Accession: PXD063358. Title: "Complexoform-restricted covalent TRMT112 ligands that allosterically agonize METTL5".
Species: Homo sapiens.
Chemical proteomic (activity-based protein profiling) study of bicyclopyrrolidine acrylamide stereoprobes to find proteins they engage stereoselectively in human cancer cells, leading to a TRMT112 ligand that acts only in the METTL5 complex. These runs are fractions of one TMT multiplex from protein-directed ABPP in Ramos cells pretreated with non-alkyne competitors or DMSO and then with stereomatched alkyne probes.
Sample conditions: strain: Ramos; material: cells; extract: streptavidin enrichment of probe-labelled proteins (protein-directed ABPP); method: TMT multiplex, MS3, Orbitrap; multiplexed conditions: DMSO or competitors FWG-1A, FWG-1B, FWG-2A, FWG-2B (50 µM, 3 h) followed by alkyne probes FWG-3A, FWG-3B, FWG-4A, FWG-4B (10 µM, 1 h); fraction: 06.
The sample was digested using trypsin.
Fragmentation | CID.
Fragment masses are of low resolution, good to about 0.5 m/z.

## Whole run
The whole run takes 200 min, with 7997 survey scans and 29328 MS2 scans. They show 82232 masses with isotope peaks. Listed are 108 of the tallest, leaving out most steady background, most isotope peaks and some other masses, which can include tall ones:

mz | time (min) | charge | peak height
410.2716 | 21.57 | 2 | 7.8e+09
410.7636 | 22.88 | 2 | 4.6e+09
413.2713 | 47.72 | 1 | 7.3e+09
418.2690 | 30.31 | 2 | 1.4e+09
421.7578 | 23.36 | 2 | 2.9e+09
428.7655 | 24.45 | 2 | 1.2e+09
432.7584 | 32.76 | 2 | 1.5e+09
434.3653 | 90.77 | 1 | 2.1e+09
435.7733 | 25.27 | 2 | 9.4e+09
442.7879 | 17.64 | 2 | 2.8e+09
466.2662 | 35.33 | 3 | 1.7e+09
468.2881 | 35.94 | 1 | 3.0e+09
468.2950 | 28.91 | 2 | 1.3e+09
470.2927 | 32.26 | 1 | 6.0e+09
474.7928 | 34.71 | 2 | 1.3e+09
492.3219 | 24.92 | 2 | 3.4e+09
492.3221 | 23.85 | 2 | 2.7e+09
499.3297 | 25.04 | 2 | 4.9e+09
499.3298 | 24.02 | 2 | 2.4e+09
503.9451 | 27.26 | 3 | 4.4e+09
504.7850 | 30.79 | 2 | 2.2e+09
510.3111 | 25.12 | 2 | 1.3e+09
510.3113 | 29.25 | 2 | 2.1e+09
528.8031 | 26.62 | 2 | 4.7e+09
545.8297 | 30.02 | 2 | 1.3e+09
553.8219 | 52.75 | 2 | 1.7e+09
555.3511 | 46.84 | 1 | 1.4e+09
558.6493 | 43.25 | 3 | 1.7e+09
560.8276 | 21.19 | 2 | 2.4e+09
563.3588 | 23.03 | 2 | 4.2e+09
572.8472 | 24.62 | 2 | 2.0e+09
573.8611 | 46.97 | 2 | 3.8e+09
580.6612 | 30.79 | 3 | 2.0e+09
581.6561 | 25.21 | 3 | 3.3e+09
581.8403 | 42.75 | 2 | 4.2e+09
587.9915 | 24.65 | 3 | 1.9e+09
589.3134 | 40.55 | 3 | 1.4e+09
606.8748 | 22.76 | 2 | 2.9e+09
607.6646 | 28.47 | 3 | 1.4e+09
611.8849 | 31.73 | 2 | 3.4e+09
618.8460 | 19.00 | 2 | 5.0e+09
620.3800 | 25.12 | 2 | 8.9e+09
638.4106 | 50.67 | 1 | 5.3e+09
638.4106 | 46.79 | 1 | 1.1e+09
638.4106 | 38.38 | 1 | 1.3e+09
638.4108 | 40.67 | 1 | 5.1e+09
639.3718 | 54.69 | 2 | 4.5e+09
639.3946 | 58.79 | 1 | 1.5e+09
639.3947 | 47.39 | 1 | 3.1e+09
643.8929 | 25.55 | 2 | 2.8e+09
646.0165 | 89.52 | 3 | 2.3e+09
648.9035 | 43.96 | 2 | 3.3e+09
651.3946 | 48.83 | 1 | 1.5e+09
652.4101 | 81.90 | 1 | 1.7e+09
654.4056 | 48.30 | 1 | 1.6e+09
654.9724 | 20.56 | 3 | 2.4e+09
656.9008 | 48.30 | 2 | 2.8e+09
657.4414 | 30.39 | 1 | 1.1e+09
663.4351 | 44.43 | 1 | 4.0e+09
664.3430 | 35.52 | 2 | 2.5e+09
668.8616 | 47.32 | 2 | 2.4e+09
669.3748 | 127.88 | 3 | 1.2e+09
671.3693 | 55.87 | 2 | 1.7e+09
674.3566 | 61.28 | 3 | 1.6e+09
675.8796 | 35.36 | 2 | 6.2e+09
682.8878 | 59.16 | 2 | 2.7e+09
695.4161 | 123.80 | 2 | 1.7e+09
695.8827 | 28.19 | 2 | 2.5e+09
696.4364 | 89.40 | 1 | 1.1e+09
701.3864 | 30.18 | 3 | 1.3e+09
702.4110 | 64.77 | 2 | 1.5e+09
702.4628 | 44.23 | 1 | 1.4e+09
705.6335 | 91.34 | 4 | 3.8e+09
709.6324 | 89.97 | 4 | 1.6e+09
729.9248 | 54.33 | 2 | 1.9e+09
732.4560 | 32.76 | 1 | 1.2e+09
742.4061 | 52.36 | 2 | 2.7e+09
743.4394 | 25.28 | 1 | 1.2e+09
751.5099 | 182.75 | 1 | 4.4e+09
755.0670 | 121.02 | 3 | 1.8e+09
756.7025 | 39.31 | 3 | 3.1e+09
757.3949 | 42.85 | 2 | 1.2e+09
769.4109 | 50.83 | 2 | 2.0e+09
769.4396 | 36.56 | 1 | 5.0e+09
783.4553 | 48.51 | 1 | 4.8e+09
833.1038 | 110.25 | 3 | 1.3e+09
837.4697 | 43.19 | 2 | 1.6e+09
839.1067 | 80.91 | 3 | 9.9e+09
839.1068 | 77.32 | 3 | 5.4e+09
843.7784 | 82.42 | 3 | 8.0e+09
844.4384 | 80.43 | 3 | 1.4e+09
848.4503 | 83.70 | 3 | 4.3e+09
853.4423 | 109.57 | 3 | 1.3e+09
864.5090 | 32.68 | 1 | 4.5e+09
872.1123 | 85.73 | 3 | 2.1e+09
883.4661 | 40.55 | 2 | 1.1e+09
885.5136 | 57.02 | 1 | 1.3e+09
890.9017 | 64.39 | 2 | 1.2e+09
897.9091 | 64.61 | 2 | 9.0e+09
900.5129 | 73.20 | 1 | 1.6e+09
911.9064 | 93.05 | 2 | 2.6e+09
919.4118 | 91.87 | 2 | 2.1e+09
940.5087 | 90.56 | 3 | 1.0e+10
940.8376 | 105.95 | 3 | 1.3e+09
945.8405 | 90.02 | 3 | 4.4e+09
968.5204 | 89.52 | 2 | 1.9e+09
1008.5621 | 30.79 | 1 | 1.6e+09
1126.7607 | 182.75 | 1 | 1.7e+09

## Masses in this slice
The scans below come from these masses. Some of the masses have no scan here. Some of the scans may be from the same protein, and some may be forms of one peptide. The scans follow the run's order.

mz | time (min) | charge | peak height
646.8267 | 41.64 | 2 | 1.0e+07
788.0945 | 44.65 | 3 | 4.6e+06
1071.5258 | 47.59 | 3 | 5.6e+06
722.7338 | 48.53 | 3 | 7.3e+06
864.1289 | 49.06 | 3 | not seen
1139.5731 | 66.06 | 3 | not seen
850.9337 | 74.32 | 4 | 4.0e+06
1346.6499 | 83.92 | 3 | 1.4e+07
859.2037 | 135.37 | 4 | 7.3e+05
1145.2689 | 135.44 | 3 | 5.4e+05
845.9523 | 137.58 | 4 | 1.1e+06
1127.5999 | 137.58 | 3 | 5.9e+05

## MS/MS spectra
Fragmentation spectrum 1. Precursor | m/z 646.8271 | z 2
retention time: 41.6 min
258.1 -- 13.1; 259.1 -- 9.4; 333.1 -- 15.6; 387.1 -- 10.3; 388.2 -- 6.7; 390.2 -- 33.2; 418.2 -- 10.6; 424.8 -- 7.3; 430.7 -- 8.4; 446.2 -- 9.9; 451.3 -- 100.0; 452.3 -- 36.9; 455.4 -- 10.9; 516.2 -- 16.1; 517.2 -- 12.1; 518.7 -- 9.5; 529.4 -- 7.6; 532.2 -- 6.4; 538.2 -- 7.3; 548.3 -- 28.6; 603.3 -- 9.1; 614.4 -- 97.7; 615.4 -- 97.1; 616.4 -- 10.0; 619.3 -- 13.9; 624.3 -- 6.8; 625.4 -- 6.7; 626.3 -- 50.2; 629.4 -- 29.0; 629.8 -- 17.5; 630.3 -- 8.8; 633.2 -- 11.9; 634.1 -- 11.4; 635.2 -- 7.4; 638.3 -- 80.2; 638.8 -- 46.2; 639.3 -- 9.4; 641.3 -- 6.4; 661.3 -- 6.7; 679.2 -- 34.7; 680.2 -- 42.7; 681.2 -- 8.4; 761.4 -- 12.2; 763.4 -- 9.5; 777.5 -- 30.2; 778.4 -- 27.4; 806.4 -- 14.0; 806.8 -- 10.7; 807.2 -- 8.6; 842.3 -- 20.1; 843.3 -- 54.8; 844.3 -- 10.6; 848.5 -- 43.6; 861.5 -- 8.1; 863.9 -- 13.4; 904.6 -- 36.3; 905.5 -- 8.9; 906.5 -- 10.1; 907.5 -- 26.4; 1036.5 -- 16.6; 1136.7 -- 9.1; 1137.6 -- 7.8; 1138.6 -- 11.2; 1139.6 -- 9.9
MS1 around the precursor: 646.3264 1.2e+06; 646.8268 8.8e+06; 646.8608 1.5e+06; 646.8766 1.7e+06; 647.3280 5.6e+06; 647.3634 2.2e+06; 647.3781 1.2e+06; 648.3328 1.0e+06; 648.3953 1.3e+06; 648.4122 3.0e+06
Shortlist:
  AWEEYYK[TMTpro]	0.98
Fragment matches: 451.3: y(1), 614.4: y(2), 777.5: y(3), 906.5: y(4), 258.1: b(2), 387.1: b(3), 516.2: b(4), 679.2: b(5), 842.3: b(6), 661.3: b(5)-H2O, 452.3: y(1) M+1

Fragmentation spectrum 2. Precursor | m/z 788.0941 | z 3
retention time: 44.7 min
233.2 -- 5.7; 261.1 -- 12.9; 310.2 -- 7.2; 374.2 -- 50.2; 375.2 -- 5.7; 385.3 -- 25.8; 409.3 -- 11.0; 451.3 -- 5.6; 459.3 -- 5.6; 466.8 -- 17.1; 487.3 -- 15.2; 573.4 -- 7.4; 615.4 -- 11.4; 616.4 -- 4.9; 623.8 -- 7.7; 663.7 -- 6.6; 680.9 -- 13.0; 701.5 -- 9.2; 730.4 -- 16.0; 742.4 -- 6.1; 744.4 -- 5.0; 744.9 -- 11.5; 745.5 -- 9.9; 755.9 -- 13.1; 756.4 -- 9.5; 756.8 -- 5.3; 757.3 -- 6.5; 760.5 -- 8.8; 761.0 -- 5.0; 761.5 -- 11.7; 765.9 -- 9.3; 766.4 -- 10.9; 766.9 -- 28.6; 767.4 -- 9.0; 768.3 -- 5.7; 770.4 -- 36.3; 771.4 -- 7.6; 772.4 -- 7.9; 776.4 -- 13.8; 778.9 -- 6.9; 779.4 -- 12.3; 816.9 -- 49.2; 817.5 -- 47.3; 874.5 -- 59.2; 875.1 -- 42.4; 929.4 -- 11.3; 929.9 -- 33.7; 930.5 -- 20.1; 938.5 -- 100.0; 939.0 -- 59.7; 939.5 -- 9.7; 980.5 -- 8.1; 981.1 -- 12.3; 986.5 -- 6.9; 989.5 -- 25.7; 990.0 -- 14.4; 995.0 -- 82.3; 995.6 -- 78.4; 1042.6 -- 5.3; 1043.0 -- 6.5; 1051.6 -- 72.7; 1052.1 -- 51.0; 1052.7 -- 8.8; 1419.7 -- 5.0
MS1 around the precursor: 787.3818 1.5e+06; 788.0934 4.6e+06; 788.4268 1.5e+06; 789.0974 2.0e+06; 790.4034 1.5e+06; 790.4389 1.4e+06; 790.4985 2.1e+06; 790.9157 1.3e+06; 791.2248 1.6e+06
Shortlist:
  M[Oxidation]ILIQDGSQNTNVDK[TMTpro]PLR	0.99
Fragment matches: 385.3: y(3), 817.5: y(4), 409.3: y(4)++, 466.8: y(5)++, 573.4: y(7)++, 623.8: y(8)++, 680.9: y(9)++, 744.9: y(10)++, 816.9: y(12)++, 938.5: y(14)++, 995.0: y(15)++, 663.7: y(15)+++, 1051.6: y(16)++, 701.5: y(16)+++, 261.1: b(2), 374.2: b(3), 487.3: b(4), 615.4: b(5), 730.4: b(6), 989.5: b(15)++, 779.4: y(11)-H2O++, 1042.6: y(16)-H2O++, 770.4: b(7)-NH3, 980.5: b(15)-H2O++, 233.2: a(2), 459.3: a(4), 874.5: b(8) or y(13)++, 375.2: b(3) M+1, 616.4: b(5) M+1, 771.4: b(7)-NH3 M+1

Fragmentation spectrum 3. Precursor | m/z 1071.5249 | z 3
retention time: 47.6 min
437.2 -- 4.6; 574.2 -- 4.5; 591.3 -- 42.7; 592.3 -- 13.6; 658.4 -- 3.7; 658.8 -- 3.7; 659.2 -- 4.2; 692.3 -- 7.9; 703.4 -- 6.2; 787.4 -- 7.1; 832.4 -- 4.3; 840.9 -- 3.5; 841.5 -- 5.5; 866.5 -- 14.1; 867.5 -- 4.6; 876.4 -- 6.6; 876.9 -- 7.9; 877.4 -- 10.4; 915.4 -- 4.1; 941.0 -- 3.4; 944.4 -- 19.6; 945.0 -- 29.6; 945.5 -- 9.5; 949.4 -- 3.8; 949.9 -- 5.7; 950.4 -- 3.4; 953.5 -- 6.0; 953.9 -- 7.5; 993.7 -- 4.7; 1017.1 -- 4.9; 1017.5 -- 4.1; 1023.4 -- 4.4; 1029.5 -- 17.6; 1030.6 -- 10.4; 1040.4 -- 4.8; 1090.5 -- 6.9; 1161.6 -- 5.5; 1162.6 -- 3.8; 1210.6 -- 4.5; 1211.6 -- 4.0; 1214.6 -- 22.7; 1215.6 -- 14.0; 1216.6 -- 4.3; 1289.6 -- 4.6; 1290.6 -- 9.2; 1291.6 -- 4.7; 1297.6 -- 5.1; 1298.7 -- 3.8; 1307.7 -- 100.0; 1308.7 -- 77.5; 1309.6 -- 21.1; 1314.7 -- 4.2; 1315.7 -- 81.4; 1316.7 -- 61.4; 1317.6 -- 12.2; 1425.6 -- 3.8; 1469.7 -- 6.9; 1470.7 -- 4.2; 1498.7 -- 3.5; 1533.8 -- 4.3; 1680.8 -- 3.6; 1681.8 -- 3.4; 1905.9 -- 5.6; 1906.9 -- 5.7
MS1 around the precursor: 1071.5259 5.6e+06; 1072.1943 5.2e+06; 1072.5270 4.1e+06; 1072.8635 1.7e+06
Shortlist:
  [TMTpro]-QQAAYYGQTPGPGGPQPPPTQQGQQQAQ	0.90
Fragment matches: 659.2: y(6), 787.4: y(7), 915.4: y(8), 1210.6: y(11), 1307.7: y(12), 703.4: b(4), 866.5: b(5), 1029.5: b(6), 1214.6: b(8), 1315.7: b(9), 1469.7: b(11), 1680.8: b(14), 840.9: b(14)++, 1905.9: b(16), 953.5: b(16)++, 1533.8: b(27)++, 1289.6: y(12)-H2O, 1290.6: y(12)-NH3, 944.4: b(16)-H2O++, 867.5: b(5) M+1, 1030.6: b(6) M+1, 1211.6: y(11) M+1, 1215.6: b(8) M+1, 1291.6: y(12)-NH3 M+1, 1308.7: y(12) M+1, 1316.7: b(9) M+1, 1470.7: b(11) M+1, 1681.8: b(14) M+1, 1906.9: b(16) M+1

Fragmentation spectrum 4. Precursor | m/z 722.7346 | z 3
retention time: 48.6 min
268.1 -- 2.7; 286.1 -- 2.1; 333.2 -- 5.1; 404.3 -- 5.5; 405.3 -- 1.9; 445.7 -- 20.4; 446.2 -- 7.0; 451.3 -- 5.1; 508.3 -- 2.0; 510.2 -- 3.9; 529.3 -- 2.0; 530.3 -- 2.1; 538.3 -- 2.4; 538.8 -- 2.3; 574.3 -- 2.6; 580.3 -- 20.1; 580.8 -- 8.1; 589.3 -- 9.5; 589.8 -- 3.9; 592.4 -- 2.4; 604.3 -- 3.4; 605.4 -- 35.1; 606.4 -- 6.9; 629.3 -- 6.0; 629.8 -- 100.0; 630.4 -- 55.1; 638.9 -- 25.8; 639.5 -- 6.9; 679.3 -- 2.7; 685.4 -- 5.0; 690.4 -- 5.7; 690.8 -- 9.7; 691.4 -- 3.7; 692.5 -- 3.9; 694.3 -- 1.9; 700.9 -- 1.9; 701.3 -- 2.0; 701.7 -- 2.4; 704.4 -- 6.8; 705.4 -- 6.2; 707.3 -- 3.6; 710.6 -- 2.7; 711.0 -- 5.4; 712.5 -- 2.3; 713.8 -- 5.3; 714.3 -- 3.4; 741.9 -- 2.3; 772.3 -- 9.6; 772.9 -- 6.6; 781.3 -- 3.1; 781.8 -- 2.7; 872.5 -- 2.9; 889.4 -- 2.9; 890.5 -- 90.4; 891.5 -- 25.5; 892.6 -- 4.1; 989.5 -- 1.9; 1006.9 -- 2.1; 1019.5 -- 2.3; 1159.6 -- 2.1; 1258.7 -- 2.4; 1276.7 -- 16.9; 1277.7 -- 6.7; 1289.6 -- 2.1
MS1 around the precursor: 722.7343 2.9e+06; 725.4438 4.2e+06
Shortlist:
  [TMTpro]-ELSGGAEAGTVPTSPGK[TMTpro]	0.99
Fragment matches: 451.3: y(1), 508.3: y(2), 605.4: y(3), 692.5: y(4), 890.5: y(6), 445.7: y(6)++, 574.3: y(9)++, 1019.5: b(8), 510.2: b(8)++, 538.8: b(9)++, 589.3: b(10)++, 1276.7: b(11), 638.9: b(11)++, 872.5: y(6)-H2O, 1159.6: b(10)-H2O, 580.3: b(10)-H2O++, 1258.7: b(11)-H2O, 629.8: b(11)-H2O++, 772.3: b(14)-H2O++, 891.5: y(6) M+1, 1277.7: b(11) M+1

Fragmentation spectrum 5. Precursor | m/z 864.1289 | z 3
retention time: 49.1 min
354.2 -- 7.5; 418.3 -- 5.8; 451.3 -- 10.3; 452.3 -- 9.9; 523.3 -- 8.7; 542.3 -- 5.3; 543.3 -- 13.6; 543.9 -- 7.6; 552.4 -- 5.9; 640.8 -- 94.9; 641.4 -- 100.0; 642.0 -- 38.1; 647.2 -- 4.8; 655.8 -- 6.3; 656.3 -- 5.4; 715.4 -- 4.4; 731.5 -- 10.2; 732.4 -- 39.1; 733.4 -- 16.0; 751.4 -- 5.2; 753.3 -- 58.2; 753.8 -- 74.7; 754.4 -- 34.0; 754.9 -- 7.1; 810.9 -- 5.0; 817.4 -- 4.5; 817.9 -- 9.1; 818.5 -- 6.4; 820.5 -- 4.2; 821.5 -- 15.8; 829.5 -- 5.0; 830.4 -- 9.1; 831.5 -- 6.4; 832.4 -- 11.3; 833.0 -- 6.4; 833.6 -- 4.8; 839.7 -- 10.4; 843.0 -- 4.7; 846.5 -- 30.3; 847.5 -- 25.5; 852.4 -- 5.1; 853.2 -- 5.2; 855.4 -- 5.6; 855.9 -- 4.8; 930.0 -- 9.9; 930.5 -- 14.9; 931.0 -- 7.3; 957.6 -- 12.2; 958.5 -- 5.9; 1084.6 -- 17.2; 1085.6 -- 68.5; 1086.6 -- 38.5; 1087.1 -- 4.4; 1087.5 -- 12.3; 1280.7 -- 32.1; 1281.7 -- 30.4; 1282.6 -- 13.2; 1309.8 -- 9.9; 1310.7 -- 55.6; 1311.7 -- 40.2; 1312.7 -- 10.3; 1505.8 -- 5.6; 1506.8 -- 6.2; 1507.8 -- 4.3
Shortlist:
  [TMTpro]-IGQQ[Deamidated]PQQPGAPPQQDYTK[TMTpro]	0.45
  [TMTpro]-IGQ[Deamidated]QPQQPGAPPQQDYTK[TMTpro]	0.35
  [TMTpro]-IGQQPQ[Deamidated]QPGAPPQQDYTK[TMTpro]	0.10
Same sequence; the site is what is uncertain.
Fragment matches (first sequence): 451.3: y(1), 552.4: y(2), 830.4: y(4), 1086.6: y(6), 1280.7: y(8), 640.8: y(8)++, 1505.8: y(11), 753.8: y(11)++, 817.9: y(12)++, 930.5: y(14)++, 1087.1: y(17)++, 418.3: b(1), 732.4: b(4), 829.5: b(5), 957.6: b(6), 1085.6: b(7), 543.3: b(7)++, 1310.7: b(10), 655.8: b(10)++, 733.4: b(4) M+1, 1281.7: y(8) M+1, 1311.7: b(10) M+1, 1506.8: y(11) M+1

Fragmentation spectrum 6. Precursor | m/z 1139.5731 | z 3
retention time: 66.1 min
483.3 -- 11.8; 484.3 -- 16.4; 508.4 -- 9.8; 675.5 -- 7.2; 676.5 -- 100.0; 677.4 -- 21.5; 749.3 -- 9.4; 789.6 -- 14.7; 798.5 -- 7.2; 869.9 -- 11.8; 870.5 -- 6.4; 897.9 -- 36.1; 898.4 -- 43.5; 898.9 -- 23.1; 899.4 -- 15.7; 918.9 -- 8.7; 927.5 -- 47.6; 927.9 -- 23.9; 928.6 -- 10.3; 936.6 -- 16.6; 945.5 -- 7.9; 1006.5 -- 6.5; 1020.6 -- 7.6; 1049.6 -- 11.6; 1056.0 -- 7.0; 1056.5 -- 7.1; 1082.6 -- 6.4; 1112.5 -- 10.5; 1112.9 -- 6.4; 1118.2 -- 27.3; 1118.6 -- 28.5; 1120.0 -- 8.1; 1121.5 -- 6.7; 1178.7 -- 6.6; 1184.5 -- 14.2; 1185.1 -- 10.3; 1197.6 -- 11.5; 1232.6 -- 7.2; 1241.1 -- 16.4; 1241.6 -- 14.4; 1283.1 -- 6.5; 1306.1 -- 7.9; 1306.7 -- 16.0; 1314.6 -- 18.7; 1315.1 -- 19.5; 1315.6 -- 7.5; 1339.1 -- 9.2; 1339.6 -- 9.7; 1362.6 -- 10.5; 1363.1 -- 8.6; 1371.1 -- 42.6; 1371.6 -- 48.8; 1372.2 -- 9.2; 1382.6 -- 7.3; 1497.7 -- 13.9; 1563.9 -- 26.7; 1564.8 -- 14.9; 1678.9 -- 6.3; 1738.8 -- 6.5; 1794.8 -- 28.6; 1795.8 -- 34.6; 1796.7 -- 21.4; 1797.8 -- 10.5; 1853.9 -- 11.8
Shortlist:
  [TMTpro]-GGPPGQFHDNANGGQN[Deamidated]GTVQEIM[Oxidation]IPAGK[TMTpro]	0.50
  [TMTpro]-GGPPGQFHDNAN[Deamidated]GGQNGTVQEIM[Oxidation]IPAGK[TMTpro]	0.45
Same sequence; the site is what is uncertain.
Fragment matches (first sequence): 508.4: y(2), 676.5: y(4), 789.6: y(5), 936.6: y(6), 1049.6: y(7), 1178.7: y(8), 1306.7: y(9), 1563.9: y(12), 1678.9: y(13), 798.5: b(6), 945.5: b(7), 1082.6: b(8), 1197.6: b(9), 1382.6: b(11), 1738.8: b(15), 869.9: b(15)++, 1853.9: b(16), 927.5: b(16)++, 1006.5: b(18)++, 1056.0: b(19)++, 1120.0: b(20)++, 1184.5: b(21)++, 1241.1: b(22)++, 1315.1: b(23)++, 1371.6: b(24)++, 918.9: b(16)-NH3++ or b(16)-H2O++, 677.4: y(4) M+1, 1564.8: y(12) M+1

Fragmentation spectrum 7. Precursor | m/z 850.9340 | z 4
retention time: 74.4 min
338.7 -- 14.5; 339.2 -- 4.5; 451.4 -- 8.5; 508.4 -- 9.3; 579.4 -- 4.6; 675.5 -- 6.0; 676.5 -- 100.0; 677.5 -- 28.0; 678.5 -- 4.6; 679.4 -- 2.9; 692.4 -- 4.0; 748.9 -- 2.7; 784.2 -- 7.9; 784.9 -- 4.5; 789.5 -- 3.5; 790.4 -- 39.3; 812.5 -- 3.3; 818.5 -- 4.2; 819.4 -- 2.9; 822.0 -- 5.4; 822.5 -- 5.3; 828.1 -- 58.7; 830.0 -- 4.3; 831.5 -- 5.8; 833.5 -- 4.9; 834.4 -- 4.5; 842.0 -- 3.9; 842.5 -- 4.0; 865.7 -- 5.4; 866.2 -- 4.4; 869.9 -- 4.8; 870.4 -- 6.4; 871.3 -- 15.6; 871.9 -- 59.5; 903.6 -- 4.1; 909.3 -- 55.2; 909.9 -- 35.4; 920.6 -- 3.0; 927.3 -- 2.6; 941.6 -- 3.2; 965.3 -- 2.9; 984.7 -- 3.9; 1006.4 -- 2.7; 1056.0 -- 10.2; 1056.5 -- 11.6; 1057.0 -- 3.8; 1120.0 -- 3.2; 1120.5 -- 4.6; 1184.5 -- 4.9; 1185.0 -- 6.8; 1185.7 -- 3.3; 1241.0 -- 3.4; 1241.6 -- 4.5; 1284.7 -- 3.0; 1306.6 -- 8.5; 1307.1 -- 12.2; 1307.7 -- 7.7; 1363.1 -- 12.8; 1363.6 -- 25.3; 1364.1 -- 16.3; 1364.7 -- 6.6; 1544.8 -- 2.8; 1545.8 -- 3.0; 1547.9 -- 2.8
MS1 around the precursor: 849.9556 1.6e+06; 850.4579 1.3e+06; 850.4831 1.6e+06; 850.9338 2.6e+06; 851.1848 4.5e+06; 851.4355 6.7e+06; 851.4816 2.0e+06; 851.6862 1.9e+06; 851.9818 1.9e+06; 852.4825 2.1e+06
Shortlist:
  [TMTpro]-GGPPGQFHDNANGGQN[Deamidated]GTVQEIMIPAGK[TMTpro]	0.25
  [TMTpro]-GGPPGQFHDNAN[Deamidated]GGQNGTVQEIMIPAGK[TMTpro]	0.25
  [TMTpro]-GGPPGQFHDN[Deamidated]ANGGQNGTVQEIMIPAGK[TMTpro]	0.20
  [TMTpro]-GGPPGQ[Deamidated]FHDNANGGQNGTVQEIMIPAGK[TMTpro]	0.15
Same sequence; the site is what is uncertain.
Fragment matches (first sequence): 451.4: y(1), 508.4: y(2), 579.4: y(3), 676.5: y(4), 338.7: y(4)++, 789.5: y(5), 920.6: y(6), 1547.9: y(12), 748.9: b(12)++, 869.9: b(15)++, 1006.4: b(18)++, 1056.0: b(19)++, 1120.0: b(20)++, 1184.5: b(21)++, 1241.0: b(22)++, 1306.6: b(23)++, 1363.6: b(24)++, 903.6: y(6)-NH3, 677.5: y(4) M+1

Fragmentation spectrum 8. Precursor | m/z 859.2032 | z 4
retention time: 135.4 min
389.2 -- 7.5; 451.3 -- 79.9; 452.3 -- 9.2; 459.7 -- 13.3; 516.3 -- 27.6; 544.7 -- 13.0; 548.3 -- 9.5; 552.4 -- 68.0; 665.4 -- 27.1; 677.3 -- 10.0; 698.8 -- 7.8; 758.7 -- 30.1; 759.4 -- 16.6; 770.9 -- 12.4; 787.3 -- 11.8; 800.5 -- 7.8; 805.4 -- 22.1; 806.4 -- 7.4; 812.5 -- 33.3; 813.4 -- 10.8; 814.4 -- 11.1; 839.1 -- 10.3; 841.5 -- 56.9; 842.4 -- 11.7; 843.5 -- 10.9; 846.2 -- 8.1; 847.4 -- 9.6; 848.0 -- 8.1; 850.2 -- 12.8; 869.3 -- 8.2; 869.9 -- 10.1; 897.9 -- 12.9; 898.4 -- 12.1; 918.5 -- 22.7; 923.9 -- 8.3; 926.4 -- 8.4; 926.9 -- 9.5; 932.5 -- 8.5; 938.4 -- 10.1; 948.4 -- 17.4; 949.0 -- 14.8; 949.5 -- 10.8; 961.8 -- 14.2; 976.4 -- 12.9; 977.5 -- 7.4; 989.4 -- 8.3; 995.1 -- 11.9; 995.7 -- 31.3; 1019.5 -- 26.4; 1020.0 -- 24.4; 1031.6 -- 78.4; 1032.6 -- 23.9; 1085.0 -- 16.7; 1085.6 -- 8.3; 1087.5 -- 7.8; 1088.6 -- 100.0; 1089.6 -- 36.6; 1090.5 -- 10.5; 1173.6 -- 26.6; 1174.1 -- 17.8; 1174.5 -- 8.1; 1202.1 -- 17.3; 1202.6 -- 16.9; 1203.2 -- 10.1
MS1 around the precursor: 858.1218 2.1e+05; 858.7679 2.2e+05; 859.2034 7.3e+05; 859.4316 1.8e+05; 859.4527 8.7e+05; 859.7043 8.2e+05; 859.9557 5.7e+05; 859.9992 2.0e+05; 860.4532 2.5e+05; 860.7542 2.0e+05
Shortlist:
  [TMTpro]-GEGEQLLGPPNPEGDNPESITSVFITK[TMTpro]	0.90
Fragment matches: 451.3: y(1), 552.4: y(2), 665.4: y(3), 812.5: y(4), 1019.5: y(16)++, 1173.6: y(19)++, 1202.1: y(20)++, 548.3: b(3), 677.3: b(4), 805.4: b(5), 918.5: b(6), 1031.6: b(7), 1088.6: b(8), 698.8: b(11)++, 897.9: b(15)++, 452.3: y(1) M+1, 806.4: b(5) M+1, 813.4: y(4) M+1, 1032.6: b(7) M+1, 1089.6: b(8) M+1

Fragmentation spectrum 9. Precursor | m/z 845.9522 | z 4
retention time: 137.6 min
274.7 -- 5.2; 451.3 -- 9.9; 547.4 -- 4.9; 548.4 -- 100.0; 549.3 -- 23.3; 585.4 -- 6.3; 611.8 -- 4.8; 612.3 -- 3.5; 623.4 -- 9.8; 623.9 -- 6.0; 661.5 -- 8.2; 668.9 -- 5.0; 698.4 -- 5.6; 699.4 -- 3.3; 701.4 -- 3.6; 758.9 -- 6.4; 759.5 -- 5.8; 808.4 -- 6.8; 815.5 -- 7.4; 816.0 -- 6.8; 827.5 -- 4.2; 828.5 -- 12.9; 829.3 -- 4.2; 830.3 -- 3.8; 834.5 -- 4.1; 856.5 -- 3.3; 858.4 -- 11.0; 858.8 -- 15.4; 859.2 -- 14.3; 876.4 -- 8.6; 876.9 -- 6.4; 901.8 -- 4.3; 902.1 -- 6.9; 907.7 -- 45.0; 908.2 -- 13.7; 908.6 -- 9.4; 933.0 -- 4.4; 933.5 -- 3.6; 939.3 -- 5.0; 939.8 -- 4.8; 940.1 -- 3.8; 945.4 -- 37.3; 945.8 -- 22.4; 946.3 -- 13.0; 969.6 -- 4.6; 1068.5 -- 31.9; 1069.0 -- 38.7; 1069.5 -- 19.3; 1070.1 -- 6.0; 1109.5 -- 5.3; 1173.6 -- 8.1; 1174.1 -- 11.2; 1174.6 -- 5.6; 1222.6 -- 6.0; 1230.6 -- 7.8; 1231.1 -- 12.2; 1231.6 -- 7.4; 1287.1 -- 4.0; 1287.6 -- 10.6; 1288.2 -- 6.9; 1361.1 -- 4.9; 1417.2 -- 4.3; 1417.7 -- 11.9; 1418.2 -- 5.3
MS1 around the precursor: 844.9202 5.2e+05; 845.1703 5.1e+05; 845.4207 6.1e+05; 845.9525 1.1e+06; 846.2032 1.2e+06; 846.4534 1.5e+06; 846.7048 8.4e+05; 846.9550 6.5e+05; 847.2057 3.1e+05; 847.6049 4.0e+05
Shortlist:
  [TMTpro]-IC[Carbamidomethyl]EDSAEILDSDVLDRPLNIM[Oxidation]IPK[TMTpro]	0.99
Fragment matches: 451.3: y(1), 548.4: y(2), 274.7: y(2)++, 661.5: y(3), 808.4: y(4), 623.4: y(8)++, 701.4: y(9)++, 758.9: y(10)++, 815.5: y(11)++, 1109.5: b(7), 1222.6: b(8), 876.4: b(13)++, 933.0: b(14)++, 1069.0: b(16)++, 1174.1: b(18)++, 1231.1: b(19)++, 1287.6: b(20)++, 1417.7: b(22)++, 549.3: y(2) M+1

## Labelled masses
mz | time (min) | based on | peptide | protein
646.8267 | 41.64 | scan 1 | AWEEYYK[TMTpro] | KHSRP (or a close relative)
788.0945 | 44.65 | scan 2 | M[Oxidation]ILIQDGSQNTNVDK[TMTpro]PLR | KHSRP
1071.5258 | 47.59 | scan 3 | [TMTpro]-QQAAYYGQTPGPGGPQPPPTQQGQQQAQ | KHSRP
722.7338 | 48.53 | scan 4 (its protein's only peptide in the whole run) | [TMTpro]-ELSGGAEAGTVPTSPGK[TMTpro] | RASA4 (or a close relative) (rests on one peptide)
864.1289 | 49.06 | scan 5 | [TMTpro]-IGQQ[Deamidated]PQQPGAPPQQDYTK[TMTpro] (site uncertain) | KHSRP
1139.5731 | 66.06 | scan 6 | [TMTpro]-GGPPGQFHDNANGGQN[Deamidated]GTVQEIM[Oxidation]IPAGK[TMTpro] (site uncertain) | KHSRP
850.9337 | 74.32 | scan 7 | [TMTpro]-GGPPGQFHDNANGGQN[Deamidated]GTVQEIMIPAGK[TMTpro] (site uncertain) | KHSRP
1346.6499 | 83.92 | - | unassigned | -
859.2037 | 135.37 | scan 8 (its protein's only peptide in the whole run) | [TMTpro]-GEGEQLLGPPNPEGDNPESITSVFITK[TMTpro] | TRRAP (rests on one peptide)
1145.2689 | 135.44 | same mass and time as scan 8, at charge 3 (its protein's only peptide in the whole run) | [TMTpro]-GEGEQLLGPPNPEGDNPESITSVFITK[TMTpro] | TRRAP (rests on one peptide)
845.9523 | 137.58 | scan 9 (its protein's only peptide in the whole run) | [TMTpro]-IC[Carbamidomethyl]EDSAEILDSDVLDRPLNIM[Oxidation]IPK[TMTpro] | TNPO1 (rests on one peptide)
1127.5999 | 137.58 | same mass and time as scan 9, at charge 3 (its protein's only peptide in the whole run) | [TMTpro]-IC[Carbamidomethyl]EDSAEILDSDVLDRPLNIM[Oxidation]IPK[TMTpro] | TNPO1 (rests on one peptide)

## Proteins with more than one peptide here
- Scans 1, 2, 3, 5, 6 and 7: 5 peptides of Far upstream element-binding protein 2 (KHSRP, Q92945). These scans cover residues 217-244, 267-284, 621-627, 629-646 and 684-711 of its 711 residues. 1 of the peptides could also come from a close relative.